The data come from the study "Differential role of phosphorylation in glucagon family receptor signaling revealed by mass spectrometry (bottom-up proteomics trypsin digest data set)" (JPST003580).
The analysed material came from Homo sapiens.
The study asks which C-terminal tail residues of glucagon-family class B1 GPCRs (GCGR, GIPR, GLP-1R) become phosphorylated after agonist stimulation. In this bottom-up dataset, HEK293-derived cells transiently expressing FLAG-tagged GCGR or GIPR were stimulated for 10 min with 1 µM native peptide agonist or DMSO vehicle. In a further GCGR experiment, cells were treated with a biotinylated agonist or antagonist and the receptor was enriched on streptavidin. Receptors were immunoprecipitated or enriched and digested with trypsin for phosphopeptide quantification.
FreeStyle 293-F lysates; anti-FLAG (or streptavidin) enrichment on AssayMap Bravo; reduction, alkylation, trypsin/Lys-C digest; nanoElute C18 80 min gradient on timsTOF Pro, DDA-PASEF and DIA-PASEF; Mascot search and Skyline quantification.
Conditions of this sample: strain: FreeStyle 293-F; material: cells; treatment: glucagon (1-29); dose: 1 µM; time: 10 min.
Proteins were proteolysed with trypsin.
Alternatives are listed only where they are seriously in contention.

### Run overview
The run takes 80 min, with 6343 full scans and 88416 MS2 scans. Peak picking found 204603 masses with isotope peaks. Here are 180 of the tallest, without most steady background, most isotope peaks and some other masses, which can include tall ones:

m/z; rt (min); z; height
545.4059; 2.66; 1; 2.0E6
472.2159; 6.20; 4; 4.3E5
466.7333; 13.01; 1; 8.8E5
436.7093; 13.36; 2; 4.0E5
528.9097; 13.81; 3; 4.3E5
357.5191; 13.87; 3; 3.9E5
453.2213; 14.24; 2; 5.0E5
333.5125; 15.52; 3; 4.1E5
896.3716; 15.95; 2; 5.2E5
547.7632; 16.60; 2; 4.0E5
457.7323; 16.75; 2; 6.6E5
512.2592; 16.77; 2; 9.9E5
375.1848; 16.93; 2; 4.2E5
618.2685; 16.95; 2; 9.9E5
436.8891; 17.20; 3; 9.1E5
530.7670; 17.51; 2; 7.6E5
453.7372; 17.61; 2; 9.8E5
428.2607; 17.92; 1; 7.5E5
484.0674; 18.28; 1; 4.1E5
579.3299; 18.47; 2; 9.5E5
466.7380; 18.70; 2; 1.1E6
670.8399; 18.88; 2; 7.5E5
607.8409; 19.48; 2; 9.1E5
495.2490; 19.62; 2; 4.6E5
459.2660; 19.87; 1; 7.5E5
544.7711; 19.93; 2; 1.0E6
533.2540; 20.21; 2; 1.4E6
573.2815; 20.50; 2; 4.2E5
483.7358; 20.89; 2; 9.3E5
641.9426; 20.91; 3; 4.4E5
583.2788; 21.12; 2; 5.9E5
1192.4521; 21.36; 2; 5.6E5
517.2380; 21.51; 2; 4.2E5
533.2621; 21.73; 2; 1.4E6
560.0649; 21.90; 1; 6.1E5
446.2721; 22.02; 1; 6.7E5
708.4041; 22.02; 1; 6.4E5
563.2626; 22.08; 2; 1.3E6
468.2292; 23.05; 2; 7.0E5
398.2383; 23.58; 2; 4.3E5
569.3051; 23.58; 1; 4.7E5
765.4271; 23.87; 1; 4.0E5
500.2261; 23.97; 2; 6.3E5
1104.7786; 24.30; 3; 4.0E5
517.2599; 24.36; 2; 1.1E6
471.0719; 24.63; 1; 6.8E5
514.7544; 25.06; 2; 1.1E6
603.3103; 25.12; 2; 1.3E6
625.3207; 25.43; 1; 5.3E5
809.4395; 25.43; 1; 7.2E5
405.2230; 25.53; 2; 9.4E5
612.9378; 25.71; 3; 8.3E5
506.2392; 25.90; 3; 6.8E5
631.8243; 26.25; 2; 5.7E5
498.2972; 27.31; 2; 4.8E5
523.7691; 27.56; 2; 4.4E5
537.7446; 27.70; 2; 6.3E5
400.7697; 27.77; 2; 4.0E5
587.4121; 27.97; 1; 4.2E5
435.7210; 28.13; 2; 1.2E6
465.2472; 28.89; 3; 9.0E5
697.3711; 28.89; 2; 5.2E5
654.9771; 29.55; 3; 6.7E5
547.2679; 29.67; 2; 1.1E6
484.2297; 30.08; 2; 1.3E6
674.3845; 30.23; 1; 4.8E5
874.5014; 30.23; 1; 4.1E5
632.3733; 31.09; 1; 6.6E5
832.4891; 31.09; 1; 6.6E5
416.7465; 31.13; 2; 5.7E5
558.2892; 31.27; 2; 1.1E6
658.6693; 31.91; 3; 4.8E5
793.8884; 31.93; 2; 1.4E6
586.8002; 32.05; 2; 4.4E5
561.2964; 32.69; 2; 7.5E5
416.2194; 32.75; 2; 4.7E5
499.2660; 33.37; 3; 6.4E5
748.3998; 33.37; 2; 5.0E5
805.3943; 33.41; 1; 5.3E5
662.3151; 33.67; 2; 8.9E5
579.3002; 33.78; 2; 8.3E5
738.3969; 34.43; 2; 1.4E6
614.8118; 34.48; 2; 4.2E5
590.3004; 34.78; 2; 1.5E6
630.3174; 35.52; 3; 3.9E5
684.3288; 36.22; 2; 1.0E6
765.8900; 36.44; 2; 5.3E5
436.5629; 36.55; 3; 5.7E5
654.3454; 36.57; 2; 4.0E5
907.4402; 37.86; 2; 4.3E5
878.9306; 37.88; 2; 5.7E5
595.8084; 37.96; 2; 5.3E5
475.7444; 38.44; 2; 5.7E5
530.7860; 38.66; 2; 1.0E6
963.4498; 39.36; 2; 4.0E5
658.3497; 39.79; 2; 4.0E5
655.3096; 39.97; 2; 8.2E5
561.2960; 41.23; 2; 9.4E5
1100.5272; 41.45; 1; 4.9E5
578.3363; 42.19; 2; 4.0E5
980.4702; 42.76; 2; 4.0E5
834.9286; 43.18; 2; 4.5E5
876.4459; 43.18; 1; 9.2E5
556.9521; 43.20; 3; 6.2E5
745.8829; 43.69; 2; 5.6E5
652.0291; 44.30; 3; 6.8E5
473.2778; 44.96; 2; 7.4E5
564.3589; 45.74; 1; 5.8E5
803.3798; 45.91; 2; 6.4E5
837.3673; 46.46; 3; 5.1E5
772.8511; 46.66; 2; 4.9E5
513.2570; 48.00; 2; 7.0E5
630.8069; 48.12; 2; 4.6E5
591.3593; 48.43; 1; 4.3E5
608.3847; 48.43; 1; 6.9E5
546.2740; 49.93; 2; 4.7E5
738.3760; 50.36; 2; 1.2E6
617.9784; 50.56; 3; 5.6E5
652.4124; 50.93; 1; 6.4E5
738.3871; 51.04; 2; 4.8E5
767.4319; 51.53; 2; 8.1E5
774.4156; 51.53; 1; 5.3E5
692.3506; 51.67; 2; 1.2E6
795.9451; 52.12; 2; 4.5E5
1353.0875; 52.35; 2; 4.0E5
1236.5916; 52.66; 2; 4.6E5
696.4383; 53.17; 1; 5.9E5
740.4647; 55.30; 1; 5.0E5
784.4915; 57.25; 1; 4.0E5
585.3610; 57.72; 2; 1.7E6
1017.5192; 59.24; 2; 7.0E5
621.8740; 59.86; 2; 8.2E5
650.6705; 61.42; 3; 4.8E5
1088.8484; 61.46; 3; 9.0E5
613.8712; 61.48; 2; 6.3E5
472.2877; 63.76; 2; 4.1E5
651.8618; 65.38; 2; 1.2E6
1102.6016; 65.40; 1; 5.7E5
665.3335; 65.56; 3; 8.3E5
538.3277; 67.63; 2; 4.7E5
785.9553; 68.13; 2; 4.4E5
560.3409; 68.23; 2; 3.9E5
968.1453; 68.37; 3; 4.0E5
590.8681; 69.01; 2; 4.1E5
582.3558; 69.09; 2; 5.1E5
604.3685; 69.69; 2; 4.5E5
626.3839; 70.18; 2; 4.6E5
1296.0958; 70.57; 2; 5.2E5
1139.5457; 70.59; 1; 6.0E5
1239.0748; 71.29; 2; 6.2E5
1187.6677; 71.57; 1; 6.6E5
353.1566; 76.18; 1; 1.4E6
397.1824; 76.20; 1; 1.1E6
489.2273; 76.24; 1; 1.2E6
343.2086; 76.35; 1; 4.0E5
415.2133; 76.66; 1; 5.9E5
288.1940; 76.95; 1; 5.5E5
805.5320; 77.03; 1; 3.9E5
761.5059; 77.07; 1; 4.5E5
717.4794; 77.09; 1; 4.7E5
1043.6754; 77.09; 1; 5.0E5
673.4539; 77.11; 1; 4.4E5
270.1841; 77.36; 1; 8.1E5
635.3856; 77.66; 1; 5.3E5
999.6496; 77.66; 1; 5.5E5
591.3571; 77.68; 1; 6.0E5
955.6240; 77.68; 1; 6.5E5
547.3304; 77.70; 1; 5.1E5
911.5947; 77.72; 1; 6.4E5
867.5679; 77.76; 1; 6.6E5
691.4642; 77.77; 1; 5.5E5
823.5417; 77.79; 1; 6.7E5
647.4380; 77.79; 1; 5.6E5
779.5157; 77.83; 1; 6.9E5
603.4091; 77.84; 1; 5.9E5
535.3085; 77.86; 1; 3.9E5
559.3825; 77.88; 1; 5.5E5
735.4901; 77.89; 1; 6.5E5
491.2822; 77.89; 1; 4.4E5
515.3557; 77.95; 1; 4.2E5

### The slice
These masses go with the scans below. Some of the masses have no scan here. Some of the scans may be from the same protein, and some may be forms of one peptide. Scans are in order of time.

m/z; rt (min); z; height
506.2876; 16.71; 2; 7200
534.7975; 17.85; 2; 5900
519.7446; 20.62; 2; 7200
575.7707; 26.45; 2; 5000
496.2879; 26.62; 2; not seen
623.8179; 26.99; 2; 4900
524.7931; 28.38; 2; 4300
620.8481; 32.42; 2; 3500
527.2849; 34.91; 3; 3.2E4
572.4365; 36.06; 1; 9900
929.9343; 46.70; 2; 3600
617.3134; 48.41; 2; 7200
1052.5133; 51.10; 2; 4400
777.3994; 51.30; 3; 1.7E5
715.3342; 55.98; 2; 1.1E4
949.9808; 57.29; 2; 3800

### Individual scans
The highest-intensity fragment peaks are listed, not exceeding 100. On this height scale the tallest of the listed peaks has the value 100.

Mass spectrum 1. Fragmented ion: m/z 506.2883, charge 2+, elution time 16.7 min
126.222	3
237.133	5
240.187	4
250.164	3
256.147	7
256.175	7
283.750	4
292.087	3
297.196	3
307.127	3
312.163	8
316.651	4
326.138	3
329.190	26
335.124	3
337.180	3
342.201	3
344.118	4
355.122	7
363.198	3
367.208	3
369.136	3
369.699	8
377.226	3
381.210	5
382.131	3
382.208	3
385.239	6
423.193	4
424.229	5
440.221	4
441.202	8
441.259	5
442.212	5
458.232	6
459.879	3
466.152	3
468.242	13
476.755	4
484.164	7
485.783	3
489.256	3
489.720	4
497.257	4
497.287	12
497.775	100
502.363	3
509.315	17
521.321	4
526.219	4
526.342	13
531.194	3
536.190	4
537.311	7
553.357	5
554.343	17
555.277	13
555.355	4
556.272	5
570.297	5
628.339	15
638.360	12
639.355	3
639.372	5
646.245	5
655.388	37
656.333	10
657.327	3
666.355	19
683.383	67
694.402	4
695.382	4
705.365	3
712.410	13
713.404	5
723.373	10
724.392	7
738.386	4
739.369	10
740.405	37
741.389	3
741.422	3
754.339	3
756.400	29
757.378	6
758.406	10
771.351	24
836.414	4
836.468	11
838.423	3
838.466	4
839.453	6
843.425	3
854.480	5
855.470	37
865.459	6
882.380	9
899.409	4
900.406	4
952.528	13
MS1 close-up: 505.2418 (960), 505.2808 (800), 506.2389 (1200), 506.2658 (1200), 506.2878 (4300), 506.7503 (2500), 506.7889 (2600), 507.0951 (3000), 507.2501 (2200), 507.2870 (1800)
Likeliest peptide: RVQGLEGPR (99%)
Peak identities:
- parent-NH3²⁺, 497.775
- b6, 683.383
- a6, 655.388
- y8, 855.470
- b7, 740.405
- y7, 756.400
- y3, 329.190
- b6-NH3, 666.355
- b5, 554.343
- y6, 628.339
- a5, 526.342
- a7, 712.410
- parent-H2O²⁺, 497.287
- y7-NH3, 739.369
- b7-NH3, 723.373
- y3-NH3, 312.163
- y4-NH3, 441.202
- y7-H2O²⁺, 369.699
- b5-NH3, 537.311
- b2, 256.175
- y4, 458.232
- b4-NH3, 424.229
- b4, 441.259
- y4-H2O, 440.221
- y7-H2O, 738.386
- b6²⁺, 342.201
- b3-NH3, 367.208

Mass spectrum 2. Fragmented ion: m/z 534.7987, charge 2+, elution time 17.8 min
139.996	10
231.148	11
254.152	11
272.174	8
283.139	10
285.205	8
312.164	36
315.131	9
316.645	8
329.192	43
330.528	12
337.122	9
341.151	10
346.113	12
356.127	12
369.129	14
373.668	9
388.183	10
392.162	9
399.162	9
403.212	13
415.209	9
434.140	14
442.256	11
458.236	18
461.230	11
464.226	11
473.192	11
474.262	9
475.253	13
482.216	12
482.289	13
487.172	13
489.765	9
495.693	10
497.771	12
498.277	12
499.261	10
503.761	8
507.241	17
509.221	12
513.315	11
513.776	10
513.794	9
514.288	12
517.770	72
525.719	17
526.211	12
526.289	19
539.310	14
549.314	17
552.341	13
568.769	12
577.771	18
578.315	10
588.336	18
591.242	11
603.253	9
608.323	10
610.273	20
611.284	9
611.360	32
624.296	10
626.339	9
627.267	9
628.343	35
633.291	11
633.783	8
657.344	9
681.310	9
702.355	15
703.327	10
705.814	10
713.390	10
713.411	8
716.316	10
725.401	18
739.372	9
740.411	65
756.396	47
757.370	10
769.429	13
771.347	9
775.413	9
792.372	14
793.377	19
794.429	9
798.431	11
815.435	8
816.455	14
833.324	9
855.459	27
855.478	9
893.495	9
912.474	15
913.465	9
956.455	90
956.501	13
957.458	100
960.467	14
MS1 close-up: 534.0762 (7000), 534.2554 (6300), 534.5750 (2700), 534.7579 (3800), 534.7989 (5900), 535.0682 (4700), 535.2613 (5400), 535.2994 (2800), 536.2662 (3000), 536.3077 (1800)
Relative to scan 1, the neutral mass is about 57.02 Da heavier. Recurring here: that scan's y3, y4, y6, y7 and y8. Moved by the same mass: scan 1's b4 to 498.277, b5 to 611.360, b6 to 740.411.
Likeliest peptide: [+57.0215]-RVQGLEGPR (70%) / other (30%)
Peak identities:
- b6, 740.411
- y7, 756.396
- y3, 329.192
- y3-NH3, 312.164
- y6, 628.343
- b5, 611.360
- y8, 855.459
- parent-NH3²⁺, 526.289
- y4, 458.236
- b4, 498.277
- y7-NH3, 739.372
- a2, 285.205
- y2, 272.174

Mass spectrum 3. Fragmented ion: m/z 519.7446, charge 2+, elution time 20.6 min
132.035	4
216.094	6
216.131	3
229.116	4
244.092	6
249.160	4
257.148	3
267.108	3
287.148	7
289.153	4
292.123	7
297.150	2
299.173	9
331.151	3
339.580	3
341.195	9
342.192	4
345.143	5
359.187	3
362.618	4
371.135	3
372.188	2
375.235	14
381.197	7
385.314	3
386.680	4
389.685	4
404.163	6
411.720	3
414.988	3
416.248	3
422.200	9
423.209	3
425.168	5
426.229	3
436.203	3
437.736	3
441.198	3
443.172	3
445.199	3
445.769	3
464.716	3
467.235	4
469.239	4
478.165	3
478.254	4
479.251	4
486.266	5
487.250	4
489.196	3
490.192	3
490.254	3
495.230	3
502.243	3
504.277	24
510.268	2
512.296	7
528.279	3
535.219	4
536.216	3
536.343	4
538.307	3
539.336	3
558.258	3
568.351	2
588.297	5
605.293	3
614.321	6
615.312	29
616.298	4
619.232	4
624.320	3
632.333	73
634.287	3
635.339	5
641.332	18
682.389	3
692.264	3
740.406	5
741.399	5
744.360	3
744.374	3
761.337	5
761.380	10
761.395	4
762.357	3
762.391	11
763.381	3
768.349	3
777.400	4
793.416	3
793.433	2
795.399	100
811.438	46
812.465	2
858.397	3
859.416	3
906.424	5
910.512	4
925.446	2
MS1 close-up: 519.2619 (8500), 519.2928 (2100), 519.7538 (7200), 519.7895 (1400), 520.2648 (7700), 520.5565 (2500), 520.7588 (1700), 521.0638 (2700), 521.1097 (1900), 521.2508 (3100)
Likeliest peptide: [+57.0215]-GEYQESLR (70%) / other (30%)
Peak identities:
- y6, 795.399
- y5, 632.333
- y5-NH3, 615.312
- y4, 504.277
- y3, 375.235
- b2, 244.092
- y5-H2O, 614.321
- y7-H2O, 906.424
- y4-H2O, 486.266
- y6-NH3²⁺, 389.685
- b4, 535.219
- y4-NH3, 487.250

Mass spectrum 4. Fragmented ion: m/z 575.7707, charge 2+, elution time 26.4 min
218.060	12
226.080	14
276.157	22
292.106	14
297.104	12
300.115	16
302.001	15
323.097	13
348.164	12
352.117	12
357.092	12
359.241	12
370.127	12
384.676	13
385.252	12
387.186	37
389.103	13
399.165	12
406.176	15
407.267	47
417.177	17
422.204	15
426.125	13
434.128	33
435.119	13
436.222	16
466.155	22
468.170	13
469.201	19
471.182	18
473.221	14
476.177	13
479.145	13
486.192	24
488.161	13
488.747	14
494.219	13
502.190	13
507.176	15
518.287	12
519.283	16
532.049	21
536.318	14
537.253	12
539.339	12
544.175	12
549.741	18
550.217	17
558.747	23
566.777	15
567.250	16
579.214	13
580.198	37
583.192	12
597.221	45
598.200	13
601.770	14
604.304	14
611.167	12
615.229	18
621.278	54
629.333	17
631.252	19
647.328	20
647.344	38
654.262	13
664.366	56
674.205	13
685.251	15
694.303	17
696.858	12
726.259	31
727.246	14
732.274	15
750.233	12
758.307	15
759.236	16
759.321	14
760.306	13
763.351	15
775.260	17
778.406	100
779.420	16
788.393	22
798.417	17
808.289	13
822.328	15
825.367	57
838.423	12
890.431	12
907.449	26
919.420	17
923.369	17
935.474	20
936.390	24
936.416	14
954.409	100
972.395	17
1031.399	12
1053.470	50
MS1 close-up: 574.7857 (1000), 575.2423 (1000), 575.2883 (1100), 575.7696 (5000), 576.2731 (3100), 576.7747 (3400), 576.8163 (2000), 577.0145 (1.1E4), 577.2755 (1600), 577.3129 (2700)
Likeliest peptide: ENENQEFLK (99%)
Peak identities:
- y6, 778.406
- y5, 664.366
- y3, 407.267
- b5-H2O, 597.221
- y5-NH3, 647.344
- b6-H2O, 726.259
- y7, 907.449
- NENQ internal, 486.192
- b5, 615.229
- parent-NH3²⁺, 567.250
- y4-NH3, 519.283
- parent-H2O²⁺, 566.777
- b6-NH3, 727.246
- b2-H2O, 226.080
- y4, 536.318
- b5-NH3, 598.200
- y4-H2O, 518.287
- y7-NH3, 890.431

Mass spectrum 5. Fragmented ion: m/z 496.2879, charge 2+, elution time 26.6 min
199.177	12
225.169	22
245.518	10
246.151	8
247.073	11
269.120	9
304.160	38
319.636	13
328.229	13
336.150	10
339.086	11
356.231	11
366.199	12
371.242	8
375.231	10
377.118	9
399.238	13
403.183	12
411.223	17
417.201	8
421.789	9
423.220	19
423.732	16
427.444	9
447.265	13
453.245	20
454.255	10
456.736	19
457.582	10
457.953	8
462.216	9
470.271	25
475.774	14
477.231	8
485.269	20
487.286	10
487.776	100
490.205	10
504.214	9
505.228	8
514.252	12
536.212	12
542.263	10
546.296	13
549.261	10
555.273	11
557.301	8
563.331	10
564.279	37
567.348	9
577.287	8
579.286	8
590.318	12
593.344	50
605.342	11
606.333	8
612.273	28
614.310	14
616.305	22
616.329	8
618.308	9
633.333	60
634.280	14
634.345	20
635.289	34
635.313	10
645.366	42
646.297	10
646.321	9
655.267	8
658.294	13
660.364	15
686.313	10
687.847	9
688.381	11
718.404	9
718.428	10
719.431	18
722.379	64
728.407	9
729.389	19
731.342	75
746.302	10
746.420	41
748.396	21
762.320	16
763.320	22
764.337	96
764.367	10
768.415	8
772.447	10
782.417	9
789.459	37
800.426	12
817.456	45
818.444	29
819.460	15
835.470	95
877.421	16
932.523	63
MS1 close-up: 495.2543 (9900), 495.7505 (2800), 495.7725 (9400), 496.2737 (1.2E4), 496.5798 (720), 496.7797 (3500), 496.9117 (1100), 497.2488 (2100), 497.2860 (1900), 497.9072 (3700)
Likeliest peptide: RLEAYLAR (99%)
Peak identities:
- parent-NH3²⁺, 487.776
- y7, 835.470
- y6, 722.379
- b5, 633.333
- y5, 593.344
- b7, 817.456
- b6, 746.420
- a7, 789.459
- y7-NH3, 818.444
- b4, 470.271
- b5-NH3, 616.305
- b4-NH3, 453.245
- b6-NH3, 729.389
- b3, 399.238
- b7-NH3, 800.426
- a5, 605.342
- a6, 718.428
- parent-H2O²⁺, 487.286
- b6-H2O, 728.407
- y2, 246.151
- LEAY internal, 477.231
- a3, 371.242

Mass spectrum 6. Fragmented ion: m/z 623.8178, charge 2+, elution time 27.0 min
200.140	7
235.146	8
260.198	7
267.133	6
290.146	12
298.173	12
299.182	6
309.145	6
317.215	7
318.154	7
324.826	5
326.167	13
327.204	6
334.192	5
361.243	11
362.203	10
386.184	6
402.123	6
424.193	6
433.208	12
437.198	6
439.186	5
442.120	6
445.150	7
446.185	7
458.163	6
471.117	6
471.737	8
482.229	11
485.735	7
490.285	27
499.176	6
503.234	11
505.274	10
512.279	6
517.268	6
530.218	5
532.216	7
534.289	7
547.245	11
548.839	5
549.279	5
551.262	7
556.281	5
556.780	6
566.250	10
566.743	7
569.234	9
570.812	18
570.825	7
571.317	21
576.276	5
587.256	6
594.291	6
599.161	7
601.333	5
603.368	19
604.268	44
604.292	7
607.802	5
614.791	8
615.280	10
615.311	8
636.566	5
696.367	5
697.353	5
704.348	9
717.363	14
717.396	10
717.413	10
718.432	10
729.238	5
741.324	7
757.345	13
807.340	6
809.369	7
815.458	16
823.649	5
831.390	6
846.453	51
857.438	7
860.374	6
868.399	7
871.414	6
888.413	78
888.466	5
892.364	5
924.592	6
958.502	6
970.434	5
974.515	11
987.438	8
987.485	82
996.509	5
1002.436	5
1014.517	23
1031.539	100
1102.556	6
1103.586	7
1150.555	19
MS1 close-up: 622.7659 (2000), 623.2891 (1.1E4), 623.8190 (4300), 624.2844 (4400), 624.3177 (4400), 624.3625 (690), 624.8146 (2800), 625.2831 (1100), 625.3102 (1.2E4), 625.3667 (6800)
Likeliest peptide: [+57.0215]-SAGQENLETLK (70%) / other (30%)
Peak identities:
- y9, 1031.539
- y7, 846.453
- y4, 490.285
- y9-NH3, 1014.517
- y5, 603.368
- b7, 757.345
- y8, 974.515
- y3, 361.243
- y6, 717.413
- b9, 987.438
- y2, 260.198
- b5, 530.218

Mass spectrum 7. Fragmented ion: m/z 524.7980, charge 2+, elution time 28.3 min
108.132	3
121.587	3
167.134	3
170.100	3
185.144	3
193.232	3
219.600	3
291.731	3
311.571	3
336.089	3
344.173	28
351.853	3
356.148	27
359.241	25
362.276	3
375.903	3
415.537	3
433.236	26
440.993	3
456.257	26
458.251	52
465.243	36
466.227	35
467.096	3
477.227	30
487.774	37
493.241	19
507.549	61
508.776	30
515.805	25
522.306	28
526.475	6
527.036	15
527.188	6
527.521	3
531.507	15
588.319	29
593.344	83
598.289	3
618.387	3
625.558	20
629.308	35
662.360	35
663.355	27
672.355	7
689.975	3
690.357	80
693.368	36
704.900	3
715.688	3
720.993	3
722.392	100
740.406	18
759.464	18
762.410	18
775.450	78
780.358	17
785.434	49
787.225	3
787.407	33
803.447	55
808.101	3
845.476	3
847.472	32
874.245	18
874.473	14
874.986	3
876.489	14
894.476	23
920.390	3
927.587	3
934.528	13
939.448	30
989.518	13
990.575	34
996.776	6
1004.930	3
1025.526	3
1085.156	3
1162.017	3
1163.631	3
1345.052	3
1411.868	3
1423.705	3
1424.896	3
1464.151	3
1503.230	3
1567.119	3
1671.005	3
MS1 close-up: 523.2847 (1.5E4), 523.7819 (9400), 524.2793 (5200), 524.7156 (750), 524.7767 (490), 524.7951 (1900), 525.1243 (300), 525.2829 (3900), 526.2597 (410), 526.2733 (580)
Compared with scan 5, this peptide measures about 57.02 Da heavier. Shared peaks include scan 5's y5 and y6. Moved by the same mass: scan 5's b3 to 456.257, b5 to 690.357, b6 to 803.447, b7 to 874.473.
Likeliest peptide: [+57.0215]-RLEAYLAR (60%) / other (40%)
Peak identities:
- y6, 722.392
- y5, 593.344
- b5, 690.357
- a6, 775.450
- b6, 803.447
- b6-H2O, 785.434
- a5, 662.360
- y4, 522.306
- b3, 456.257
- y3, 359.241
- b7, 874.473
- b5-H2O, 672.355

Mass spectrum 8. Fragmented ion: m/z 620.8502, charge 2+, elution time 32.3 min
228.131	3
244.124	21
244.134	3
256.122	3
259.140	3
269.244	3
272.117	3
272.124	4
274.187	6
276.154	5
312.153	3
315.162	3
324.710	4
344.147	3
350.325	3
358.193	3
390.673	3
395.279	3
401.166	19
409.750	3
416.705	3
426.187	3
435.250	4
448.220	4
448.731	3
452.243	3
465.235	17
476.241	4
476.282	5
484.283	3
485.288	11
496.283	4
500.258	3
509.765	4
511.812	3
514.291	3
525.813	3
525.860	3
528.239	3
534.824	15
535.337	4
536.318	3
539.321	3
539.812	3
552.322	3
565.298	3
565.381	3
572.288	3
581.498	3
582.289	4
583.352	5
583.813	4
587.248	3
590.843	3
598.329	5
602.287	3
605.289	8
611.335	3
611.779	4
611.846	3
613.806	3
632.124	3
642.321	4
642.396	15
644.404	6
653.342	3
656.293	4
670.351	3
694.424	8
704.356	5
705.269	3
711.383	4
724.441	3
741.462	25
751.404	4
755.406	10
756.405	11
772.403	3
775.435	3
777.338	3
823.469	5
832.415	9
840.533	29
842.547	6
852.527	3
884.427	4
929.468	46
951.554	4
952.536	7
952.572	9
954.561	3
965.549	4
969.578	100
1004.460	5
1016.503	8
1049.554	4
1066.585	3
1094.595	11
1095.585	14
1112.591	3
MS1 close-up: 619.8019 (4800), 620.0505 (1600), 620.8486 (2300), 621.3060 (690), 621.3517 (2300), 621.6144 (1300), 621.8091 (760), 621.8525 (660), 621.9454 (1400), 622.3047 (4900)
Likeliest peptide: [+57.0215]-DVEVVRPLEK (75%) / D[+57.0215]VEVVRPLEK (15%)
Peak identities (first sequence):
- y8, 969.578
- y7, 840.533
- y6, 741.462
- b3, 401.166
- y5, 642.396
- y9²⁺, 534.824
- b9, 1094.595
- y8²⁺, 485.288
- b6, 755.406
- y8-NH3, 952.536
- y8-H2O²⁺, 476.282
- y2, 276.154
- b8, 965.549
- y8-H2O, 951.554
- b2, 272.124
- a9, 1066.585
- y6-NH3, 724.441
- parent-H2O²⁺, 611.846
- a2, 244.134
- y9-H2O²⁺, 525.813

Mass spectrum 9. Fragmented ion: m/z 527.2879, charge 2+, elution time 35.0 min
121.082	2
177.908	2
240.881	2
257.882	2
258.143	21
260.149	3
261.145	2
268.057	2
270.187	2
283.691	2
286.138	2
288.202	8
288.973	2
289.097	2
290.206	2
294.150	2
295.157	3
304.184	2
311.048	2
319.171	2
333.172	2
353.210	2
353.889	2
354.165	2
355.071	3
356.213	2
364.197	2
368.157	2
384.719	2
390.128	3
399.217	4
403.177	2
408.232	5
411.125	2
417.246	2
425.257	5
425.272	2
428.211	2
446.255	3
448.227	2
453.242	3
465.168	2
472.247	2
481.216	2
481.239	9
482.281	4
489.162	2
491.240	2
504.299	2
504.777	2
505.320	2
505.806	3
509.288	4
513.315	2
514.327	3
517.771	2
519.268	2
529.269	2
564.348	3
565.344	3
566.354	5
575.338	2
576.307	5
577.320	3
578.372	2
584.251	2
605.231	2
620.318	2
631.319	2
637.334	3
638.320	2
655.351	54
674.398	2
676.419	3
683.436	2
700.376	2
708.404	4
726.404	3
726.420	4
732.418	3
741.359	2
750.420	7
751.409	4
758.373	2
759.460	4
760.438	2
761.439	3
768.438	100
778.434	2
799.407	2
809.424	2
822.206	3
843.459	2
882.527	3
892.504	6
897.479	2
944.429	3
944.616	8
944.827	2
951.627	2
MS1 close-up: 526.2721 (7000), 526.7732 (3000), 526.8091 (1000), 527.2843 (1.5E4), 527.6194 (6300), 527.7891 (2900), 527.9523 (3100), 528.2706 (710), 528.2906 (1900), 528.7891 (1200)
Likeliest peptide: no reliable match

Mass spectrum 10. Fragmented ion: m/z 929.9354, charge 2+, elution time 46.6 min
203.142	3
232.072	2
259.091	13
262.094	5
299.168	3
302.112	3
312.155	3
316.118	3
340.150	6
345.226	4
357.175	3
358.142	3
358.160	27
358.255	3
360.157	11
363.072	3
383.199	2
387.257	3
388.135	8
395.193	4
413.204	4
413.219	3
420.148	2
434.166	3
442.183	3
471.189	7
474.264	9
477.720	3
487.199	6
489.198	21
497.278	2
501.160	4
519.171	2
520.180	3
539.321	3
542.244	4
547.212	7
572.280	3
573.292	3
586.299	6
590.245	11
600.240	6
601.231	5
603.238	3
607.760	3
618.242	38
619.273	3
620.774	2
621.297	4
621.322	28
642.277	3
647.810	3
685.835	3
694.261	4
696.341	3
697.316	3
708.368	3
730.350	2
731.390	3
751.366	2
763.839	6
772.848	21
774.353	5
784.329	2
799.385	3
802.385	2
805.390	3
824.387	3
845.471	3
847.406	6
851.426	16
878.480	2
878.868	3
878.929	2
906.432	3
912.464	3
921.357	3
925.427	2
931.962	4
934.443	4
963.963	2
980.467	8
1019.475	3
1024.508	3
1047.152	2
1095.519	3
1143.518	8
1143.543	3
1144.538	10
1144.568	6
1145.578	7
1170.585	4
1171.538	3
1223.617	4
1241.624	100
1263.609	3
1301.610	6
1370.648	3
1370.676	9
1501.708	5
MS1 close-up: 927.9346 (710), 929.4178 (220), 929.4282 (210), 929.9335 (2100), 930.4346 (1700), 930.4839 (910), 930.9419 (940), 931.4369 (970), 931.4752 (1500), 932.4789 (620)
Likeliest peptide: EEVMEPPLEEESLEAK (90%)
Peak identities:
- y11, 1241.624
- b5, 618.242
- y11²⁺, 621.322
- b3, 358.160
- b4, 489.198
- b2, 259.091
- EVM internal, 360.157
- a5, 590.245
- y12, 1370.676
- EEE internal, 388.135
- b4-H2O, 471.189
- y10 isotope, 1145.578
- y10, 1144.568
- b3-H2O, 340.150
- b5-H2O, 600.240
- y13, 1501.708
- y11-H2O, 1223.617
- y8, 934.443
- y12²⁺, 685.835
- y7, 805.390
- MEP internal, 358.142
- y13²⁺, 751.366
- b8, 925.427

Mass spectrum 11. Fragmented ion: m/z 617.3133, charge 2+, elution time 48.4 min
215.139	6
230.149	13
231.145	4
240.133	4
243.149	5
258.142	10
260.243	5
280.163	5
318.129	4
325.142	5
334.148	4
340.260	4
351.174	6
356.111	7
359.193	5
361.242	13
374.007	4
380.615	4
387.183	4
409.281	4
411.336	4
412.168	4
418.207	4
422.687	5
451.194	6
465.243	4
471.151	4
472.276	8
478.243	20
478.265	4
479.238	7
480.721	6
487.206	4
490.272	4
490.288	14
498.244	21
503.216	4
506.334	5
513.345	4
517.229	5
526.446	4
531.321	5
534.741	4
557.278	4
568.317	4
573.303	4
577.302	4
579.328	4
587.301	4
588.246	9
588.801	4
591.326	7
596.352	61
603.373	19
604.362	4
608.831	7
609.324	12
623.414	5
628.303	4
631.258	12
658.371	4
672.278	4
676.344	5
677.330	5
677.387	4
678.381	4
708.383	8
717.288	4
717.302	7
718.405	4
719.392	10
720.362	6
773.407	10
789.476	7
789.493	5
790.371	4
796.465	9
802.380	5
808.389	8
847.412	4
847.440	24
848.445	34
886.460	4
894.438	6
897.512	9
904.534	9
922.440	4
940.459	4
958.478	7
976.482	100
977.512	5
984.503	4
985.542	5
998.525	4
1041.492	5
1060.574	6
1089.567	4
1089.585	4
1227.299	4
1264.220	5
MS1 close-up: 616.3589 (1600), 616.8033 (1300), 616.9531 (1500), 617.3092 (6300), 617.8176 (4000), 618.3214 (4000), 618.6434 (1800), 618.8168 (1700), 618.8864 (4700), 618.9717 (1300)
Likeliest peptide: [+57.0215]-SLEEDLETLK (85%) / other (15%)
Peak identities:
- y8, 976.482
- y7, 847.440
- y5, 603.373
- y4, 490.288
- y3, 361.242
- a2, 230.149
- b5, 631.258
- b2, 258.142
- y4-H2O, 472.276
- y8-H2O, 958.478
- a3, 359.193
- b2-H2O, 240.133
- b3, 387.183
- y9, 1089.567
- LEED internal, 487.206
- y6, 718.405

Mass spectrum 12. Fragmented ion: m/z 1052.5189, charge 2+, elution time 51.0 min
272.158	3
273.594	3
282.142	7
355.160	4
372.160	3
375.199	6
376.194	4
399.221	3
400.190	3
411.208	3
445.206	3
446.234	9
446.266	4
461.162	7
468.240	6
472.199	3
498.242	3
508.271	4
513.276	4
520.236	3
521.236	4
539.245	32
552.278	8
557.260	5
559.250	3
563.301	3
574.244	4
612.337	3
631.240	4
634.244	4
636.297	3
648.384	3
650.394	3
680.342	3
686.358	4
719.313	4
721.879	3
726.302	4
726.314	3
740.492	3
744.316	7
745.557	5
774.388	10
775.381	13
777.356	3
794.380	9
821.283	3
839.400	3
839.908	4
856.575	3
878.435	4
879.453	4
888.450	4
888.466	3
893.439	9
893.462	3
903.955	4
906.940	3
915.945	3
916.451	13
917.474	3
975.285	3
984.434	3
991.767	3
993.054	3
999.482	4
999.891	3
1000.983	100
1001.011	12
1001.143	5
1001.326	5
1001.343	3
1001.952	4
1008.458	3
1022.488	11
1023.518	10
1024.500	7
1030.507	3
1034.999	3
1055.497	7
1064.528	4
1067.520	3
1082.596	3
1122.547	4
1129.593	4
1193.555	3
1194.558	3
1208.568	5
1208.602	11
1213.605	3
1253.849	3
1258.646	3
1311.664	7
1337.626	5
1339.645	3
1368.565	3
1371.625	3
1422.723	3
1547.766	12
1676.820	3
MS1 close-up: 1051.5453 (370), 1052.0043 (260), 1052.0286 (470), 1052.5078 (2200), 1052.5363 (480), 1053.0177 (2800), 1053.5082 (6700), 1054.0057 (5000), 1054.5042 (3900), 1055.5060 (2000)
Likeliest peptide: [+57.0215]-EIQEPLESVEVNQETFR (60%) / E[+57.0215]IQEPLESVEVNQETFR (10%) / other (30%)
Peak identities (first sequence):
- b4-H2O, 539.245
- y13, 1547.766
- y8, 1022.488
- y10, 1208.602
- y13²⁺, 774.388
- y6, 794.380
- y7, 893.439
- y4, 552.278
- b2-H2O, 282.142
- b4, 557.260
- y11, 1337.626
- b7-H2O, 878.435
- QEP internal, 355.160
- b9-H2O, 1064.528
- y14, 1676.820
- y6-NH3, 777.356
- b5-H2O, 636.297
- b10-NH3, 1194.558
- y5, 680.342
- b10-H2O, 1193.555
- a2, 272.158

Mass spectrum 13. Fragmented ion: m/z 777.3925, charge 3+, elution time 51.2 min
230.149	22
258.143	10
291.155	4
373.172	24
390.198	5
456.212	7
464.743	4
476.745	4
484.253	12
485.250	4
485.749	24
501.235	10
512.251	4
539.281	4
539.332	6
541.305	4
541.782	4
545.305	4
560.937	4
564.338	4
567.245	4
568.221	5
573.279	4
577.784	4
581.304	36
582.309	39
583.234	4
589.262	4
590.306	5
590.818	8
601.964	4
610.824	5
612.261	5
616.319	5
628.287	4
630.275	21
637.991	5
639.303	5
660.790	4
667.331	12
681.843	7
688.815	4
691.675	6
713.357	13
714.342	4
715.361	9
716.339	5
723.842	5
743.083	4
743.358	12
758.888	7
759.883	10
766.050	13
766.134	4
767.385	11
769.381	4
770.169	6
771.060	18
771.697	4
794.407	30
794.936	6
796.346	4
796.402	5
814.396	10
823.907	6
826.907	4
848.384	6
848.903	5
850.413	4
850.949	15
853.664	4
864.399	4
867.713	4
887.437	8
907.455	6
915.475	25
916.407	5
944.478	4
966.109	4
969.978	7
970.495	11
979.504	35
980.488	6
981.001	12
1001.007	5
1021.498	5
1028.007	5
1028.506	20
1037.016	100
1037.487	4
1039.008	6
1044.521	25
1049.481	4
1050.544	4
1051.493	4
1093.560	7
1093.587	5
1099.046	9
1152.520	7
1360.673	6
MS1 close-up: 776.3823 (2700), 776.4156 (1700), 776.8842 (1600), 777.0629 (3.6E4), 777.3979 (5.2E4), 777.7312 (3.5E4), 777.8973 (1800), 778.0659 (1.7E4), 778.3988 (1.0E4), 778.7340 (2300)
Likeliest peptide: [+57.0215]-SLDQEIARPLENENQEFLK (85%) / other (15%)
Peak identities:
- y17²⁺, 1037.016
- b10-NH3²⁺, 582.309
- y16²⁺, 979.504
- y13²⁺, 794.407
- y15²⁺, 915.475
- b3, 373.172
- b8²⁺, 485.749
- a2, 230.149
- b5, 630.275
- y17-NH3²⁺, 1028.506
- y14²⁺, 850.949
- b6, 743.358
- b8, 970.495
- b4, 501.235
- b2, 258.143
- b7, 814.396
- a6, 715.361
- b10²⁺, 590.818
- y12²⁺, 758.888
- y18²⁺, 1093.560
- y11, 1360.673
- y7, 907.455
- y8, 1021.498
- y17-H2O²⁺, 1028.007
- b5-H2O, 612.261
- b8-H2O²⁺, 476.745

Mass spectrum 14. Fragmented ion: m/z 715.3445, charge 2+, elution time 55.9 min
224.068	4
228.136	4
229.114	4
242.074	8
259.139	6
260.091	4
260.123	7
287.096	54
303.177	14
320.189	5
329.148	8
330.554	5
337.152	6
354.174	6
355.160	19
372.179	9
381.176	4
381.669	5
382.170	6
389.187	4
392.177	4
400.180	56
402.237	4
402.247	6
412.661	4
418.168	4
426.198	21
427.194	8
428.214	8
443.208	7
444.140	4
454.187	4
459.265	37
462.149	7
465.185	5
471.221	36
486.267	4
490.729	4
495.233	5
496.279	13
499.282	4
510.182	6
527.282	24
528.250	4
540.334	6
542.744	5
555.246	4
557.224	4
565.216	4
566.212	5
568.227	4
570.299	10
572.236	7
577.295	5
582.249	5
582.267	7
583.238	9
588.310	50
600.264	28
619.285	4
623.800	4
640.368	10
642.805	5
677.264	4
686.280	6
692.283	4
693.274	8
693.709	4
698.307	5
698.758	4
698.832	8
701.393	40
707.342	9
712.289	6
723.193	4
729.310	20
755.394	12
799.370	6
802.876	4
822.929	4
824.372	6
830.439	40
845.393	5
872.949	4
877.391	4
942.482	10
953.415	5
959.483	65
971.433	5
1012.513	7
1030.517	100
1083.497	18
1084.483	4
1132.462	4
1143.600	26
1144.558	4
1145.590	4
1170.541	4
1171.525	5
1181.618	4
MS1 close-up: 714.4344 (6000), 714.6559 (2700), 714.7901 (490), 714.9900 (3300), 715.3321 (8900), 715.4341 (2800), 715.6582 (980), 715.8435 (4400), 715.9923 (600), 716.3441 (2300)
Likeliest peptide: [+57.0215]-DNLAEELEGVAGR (55%) / D[+57.0215]NLAEELEGVAGR (15%) / other (30%)
Peak identities (first sequence):
- y10, 1030.517
- y9, 959.483
- b3, 400.180
- b2, 287.096
- y6, 588.310
- y8, 830.439
- y7, 701.393
- y5, 459.265
- b4, 471.221
- b5, 600.264
- y11, 1143.600
- b6, 729.310
- y3, 303.177
- y6-H2O, 570.299
- b5-NH3, 583.238
- EEL internal, 372.179
- NLAE internal, 428.214
- y10-H2O, 1012.513
- b3-H2O, 382.170
- b6-NH3, 712.289
- b7-H2O, 824.372
- y4, 402.247
- b8-H2O, 953.415
- b5-H2O, 582.249
- b8, 971.433
- NL internal, 228.136
- b4-NH3, 454.187

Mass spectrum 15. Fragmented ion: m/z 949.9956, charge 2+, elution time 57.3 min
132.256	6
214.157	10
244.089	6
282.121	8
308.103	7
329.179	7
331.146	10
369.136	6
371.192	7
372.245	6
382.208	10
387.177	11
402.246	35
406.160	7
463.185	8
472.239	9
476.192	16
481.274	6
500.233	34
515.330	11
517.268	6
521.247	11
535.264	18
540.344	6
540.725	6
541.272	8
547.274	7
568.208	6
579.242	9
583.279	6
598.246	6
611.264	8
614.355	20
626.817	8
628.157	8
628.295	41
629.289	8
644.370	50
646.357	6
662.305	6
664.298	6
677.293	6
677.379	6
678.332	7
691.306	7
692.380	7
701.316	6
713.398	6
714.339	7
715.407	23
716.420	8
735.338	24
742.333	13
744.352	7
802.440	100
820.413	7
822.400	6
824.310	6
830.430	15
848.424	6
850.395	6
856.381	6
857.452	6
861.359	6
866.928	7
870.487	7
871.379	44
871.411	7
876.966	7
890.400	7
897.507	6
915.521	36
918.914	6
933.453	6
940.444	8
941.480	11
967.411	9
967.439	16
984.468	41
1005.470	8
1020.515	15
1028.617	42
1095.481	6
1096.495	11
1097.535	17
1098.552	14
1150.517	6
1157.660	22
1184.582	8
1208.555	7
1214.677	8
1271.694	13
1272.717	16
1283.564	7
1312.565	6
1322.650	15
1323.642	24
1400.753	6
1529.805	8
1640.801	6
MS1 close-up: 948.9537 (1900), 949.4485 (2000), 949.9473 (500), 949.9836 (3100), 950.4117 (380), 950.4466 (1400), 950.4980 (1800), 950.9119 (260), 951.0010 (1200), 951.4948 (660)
Likeliest peptide: [+57.0215]-ALEEQNELLSAELGGLR (75%) / other (25%)
Peak identities:
- y8, 802.440
- y6, 644.370
- b7, 871.379
- y10, 1028.617
- b8, 984.468
- b5, 628.295
- y9, 915.521
- y4, 402.246
- b4, 500.233
- y7, 715.407
- y11, 1157.660
- b9, 1097.535
- b8-NH3, 967.439
- b6, 742.333
- y12, 1271.694
- parent-NH3²⁺, 941.480
- y5, 515.330
- a2, 214.157
- a4, 472.239
- b10, 1184.582
- b5-NH3, 611.264
- b3, 371.192
- a6, 714.339
- y15-H2O²⁺, 820.413
- y16-H2O²⁺, 876.966
- y9-H2O, 897.507
- y15-NH3, 1640.801

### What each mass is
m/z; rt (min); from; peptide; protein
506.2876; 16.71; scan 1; RVQGLEGPR; NES
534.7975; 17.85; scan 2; [+57.0215]-RVQGLEGPR (uncertain); NES, if the peptide is right
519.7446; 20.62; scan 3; [+57.0215]-GEYQESLR (uncertain); NES, if the peptide is right
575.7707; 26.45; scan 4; ENENQEFLK; NES
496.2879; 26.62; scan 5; RLEAYLAR; NES
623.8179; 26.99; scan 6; [+57.0215]-SAGQENLETLK (uncertain); NES, if the peptide is right
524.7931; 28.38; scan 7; [+57.0215]-RLEAYLAR (uncertain); NES, if the peptide is right
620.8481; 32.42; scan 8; [+57.0215]-DVEVVRPLEK (site uncertain); NES
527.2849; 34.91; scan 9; unlabelled; -
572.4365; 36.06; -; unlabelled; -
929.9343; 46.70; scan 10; EEVMEPPLEEESLEAK; NES
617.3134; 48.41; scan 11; [+57.0215]-SLEEDLETLK; NES
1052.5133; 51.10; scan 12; [+57.0215]-EIQEPLESVEVNQETFR (uncertain); NES, if the peptide is right
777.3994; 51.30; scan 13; [+57.0215]-SLDQEIARPLENENQEFLK; NES
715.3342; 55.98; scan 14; [+57.0215]-DNLAEELEGVAGR (uncertain); NES, if the peptide is right
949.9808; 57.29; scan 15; [+57.0215]-ALEEQNELLSAELGGLR (uncertain); NES, if the peptide is right

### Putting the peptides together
- Scans 1, 4, 5, 8, 10, 11 and 13: 7 peptides of Nestin (NES, P48681). These scans cover residues 18-25, 578-587, 599-608, 790-808 and 1117-1141 of its 1621 residues. Scans 2, 3, 6, 7, 12, 14 and 15 may belong here too.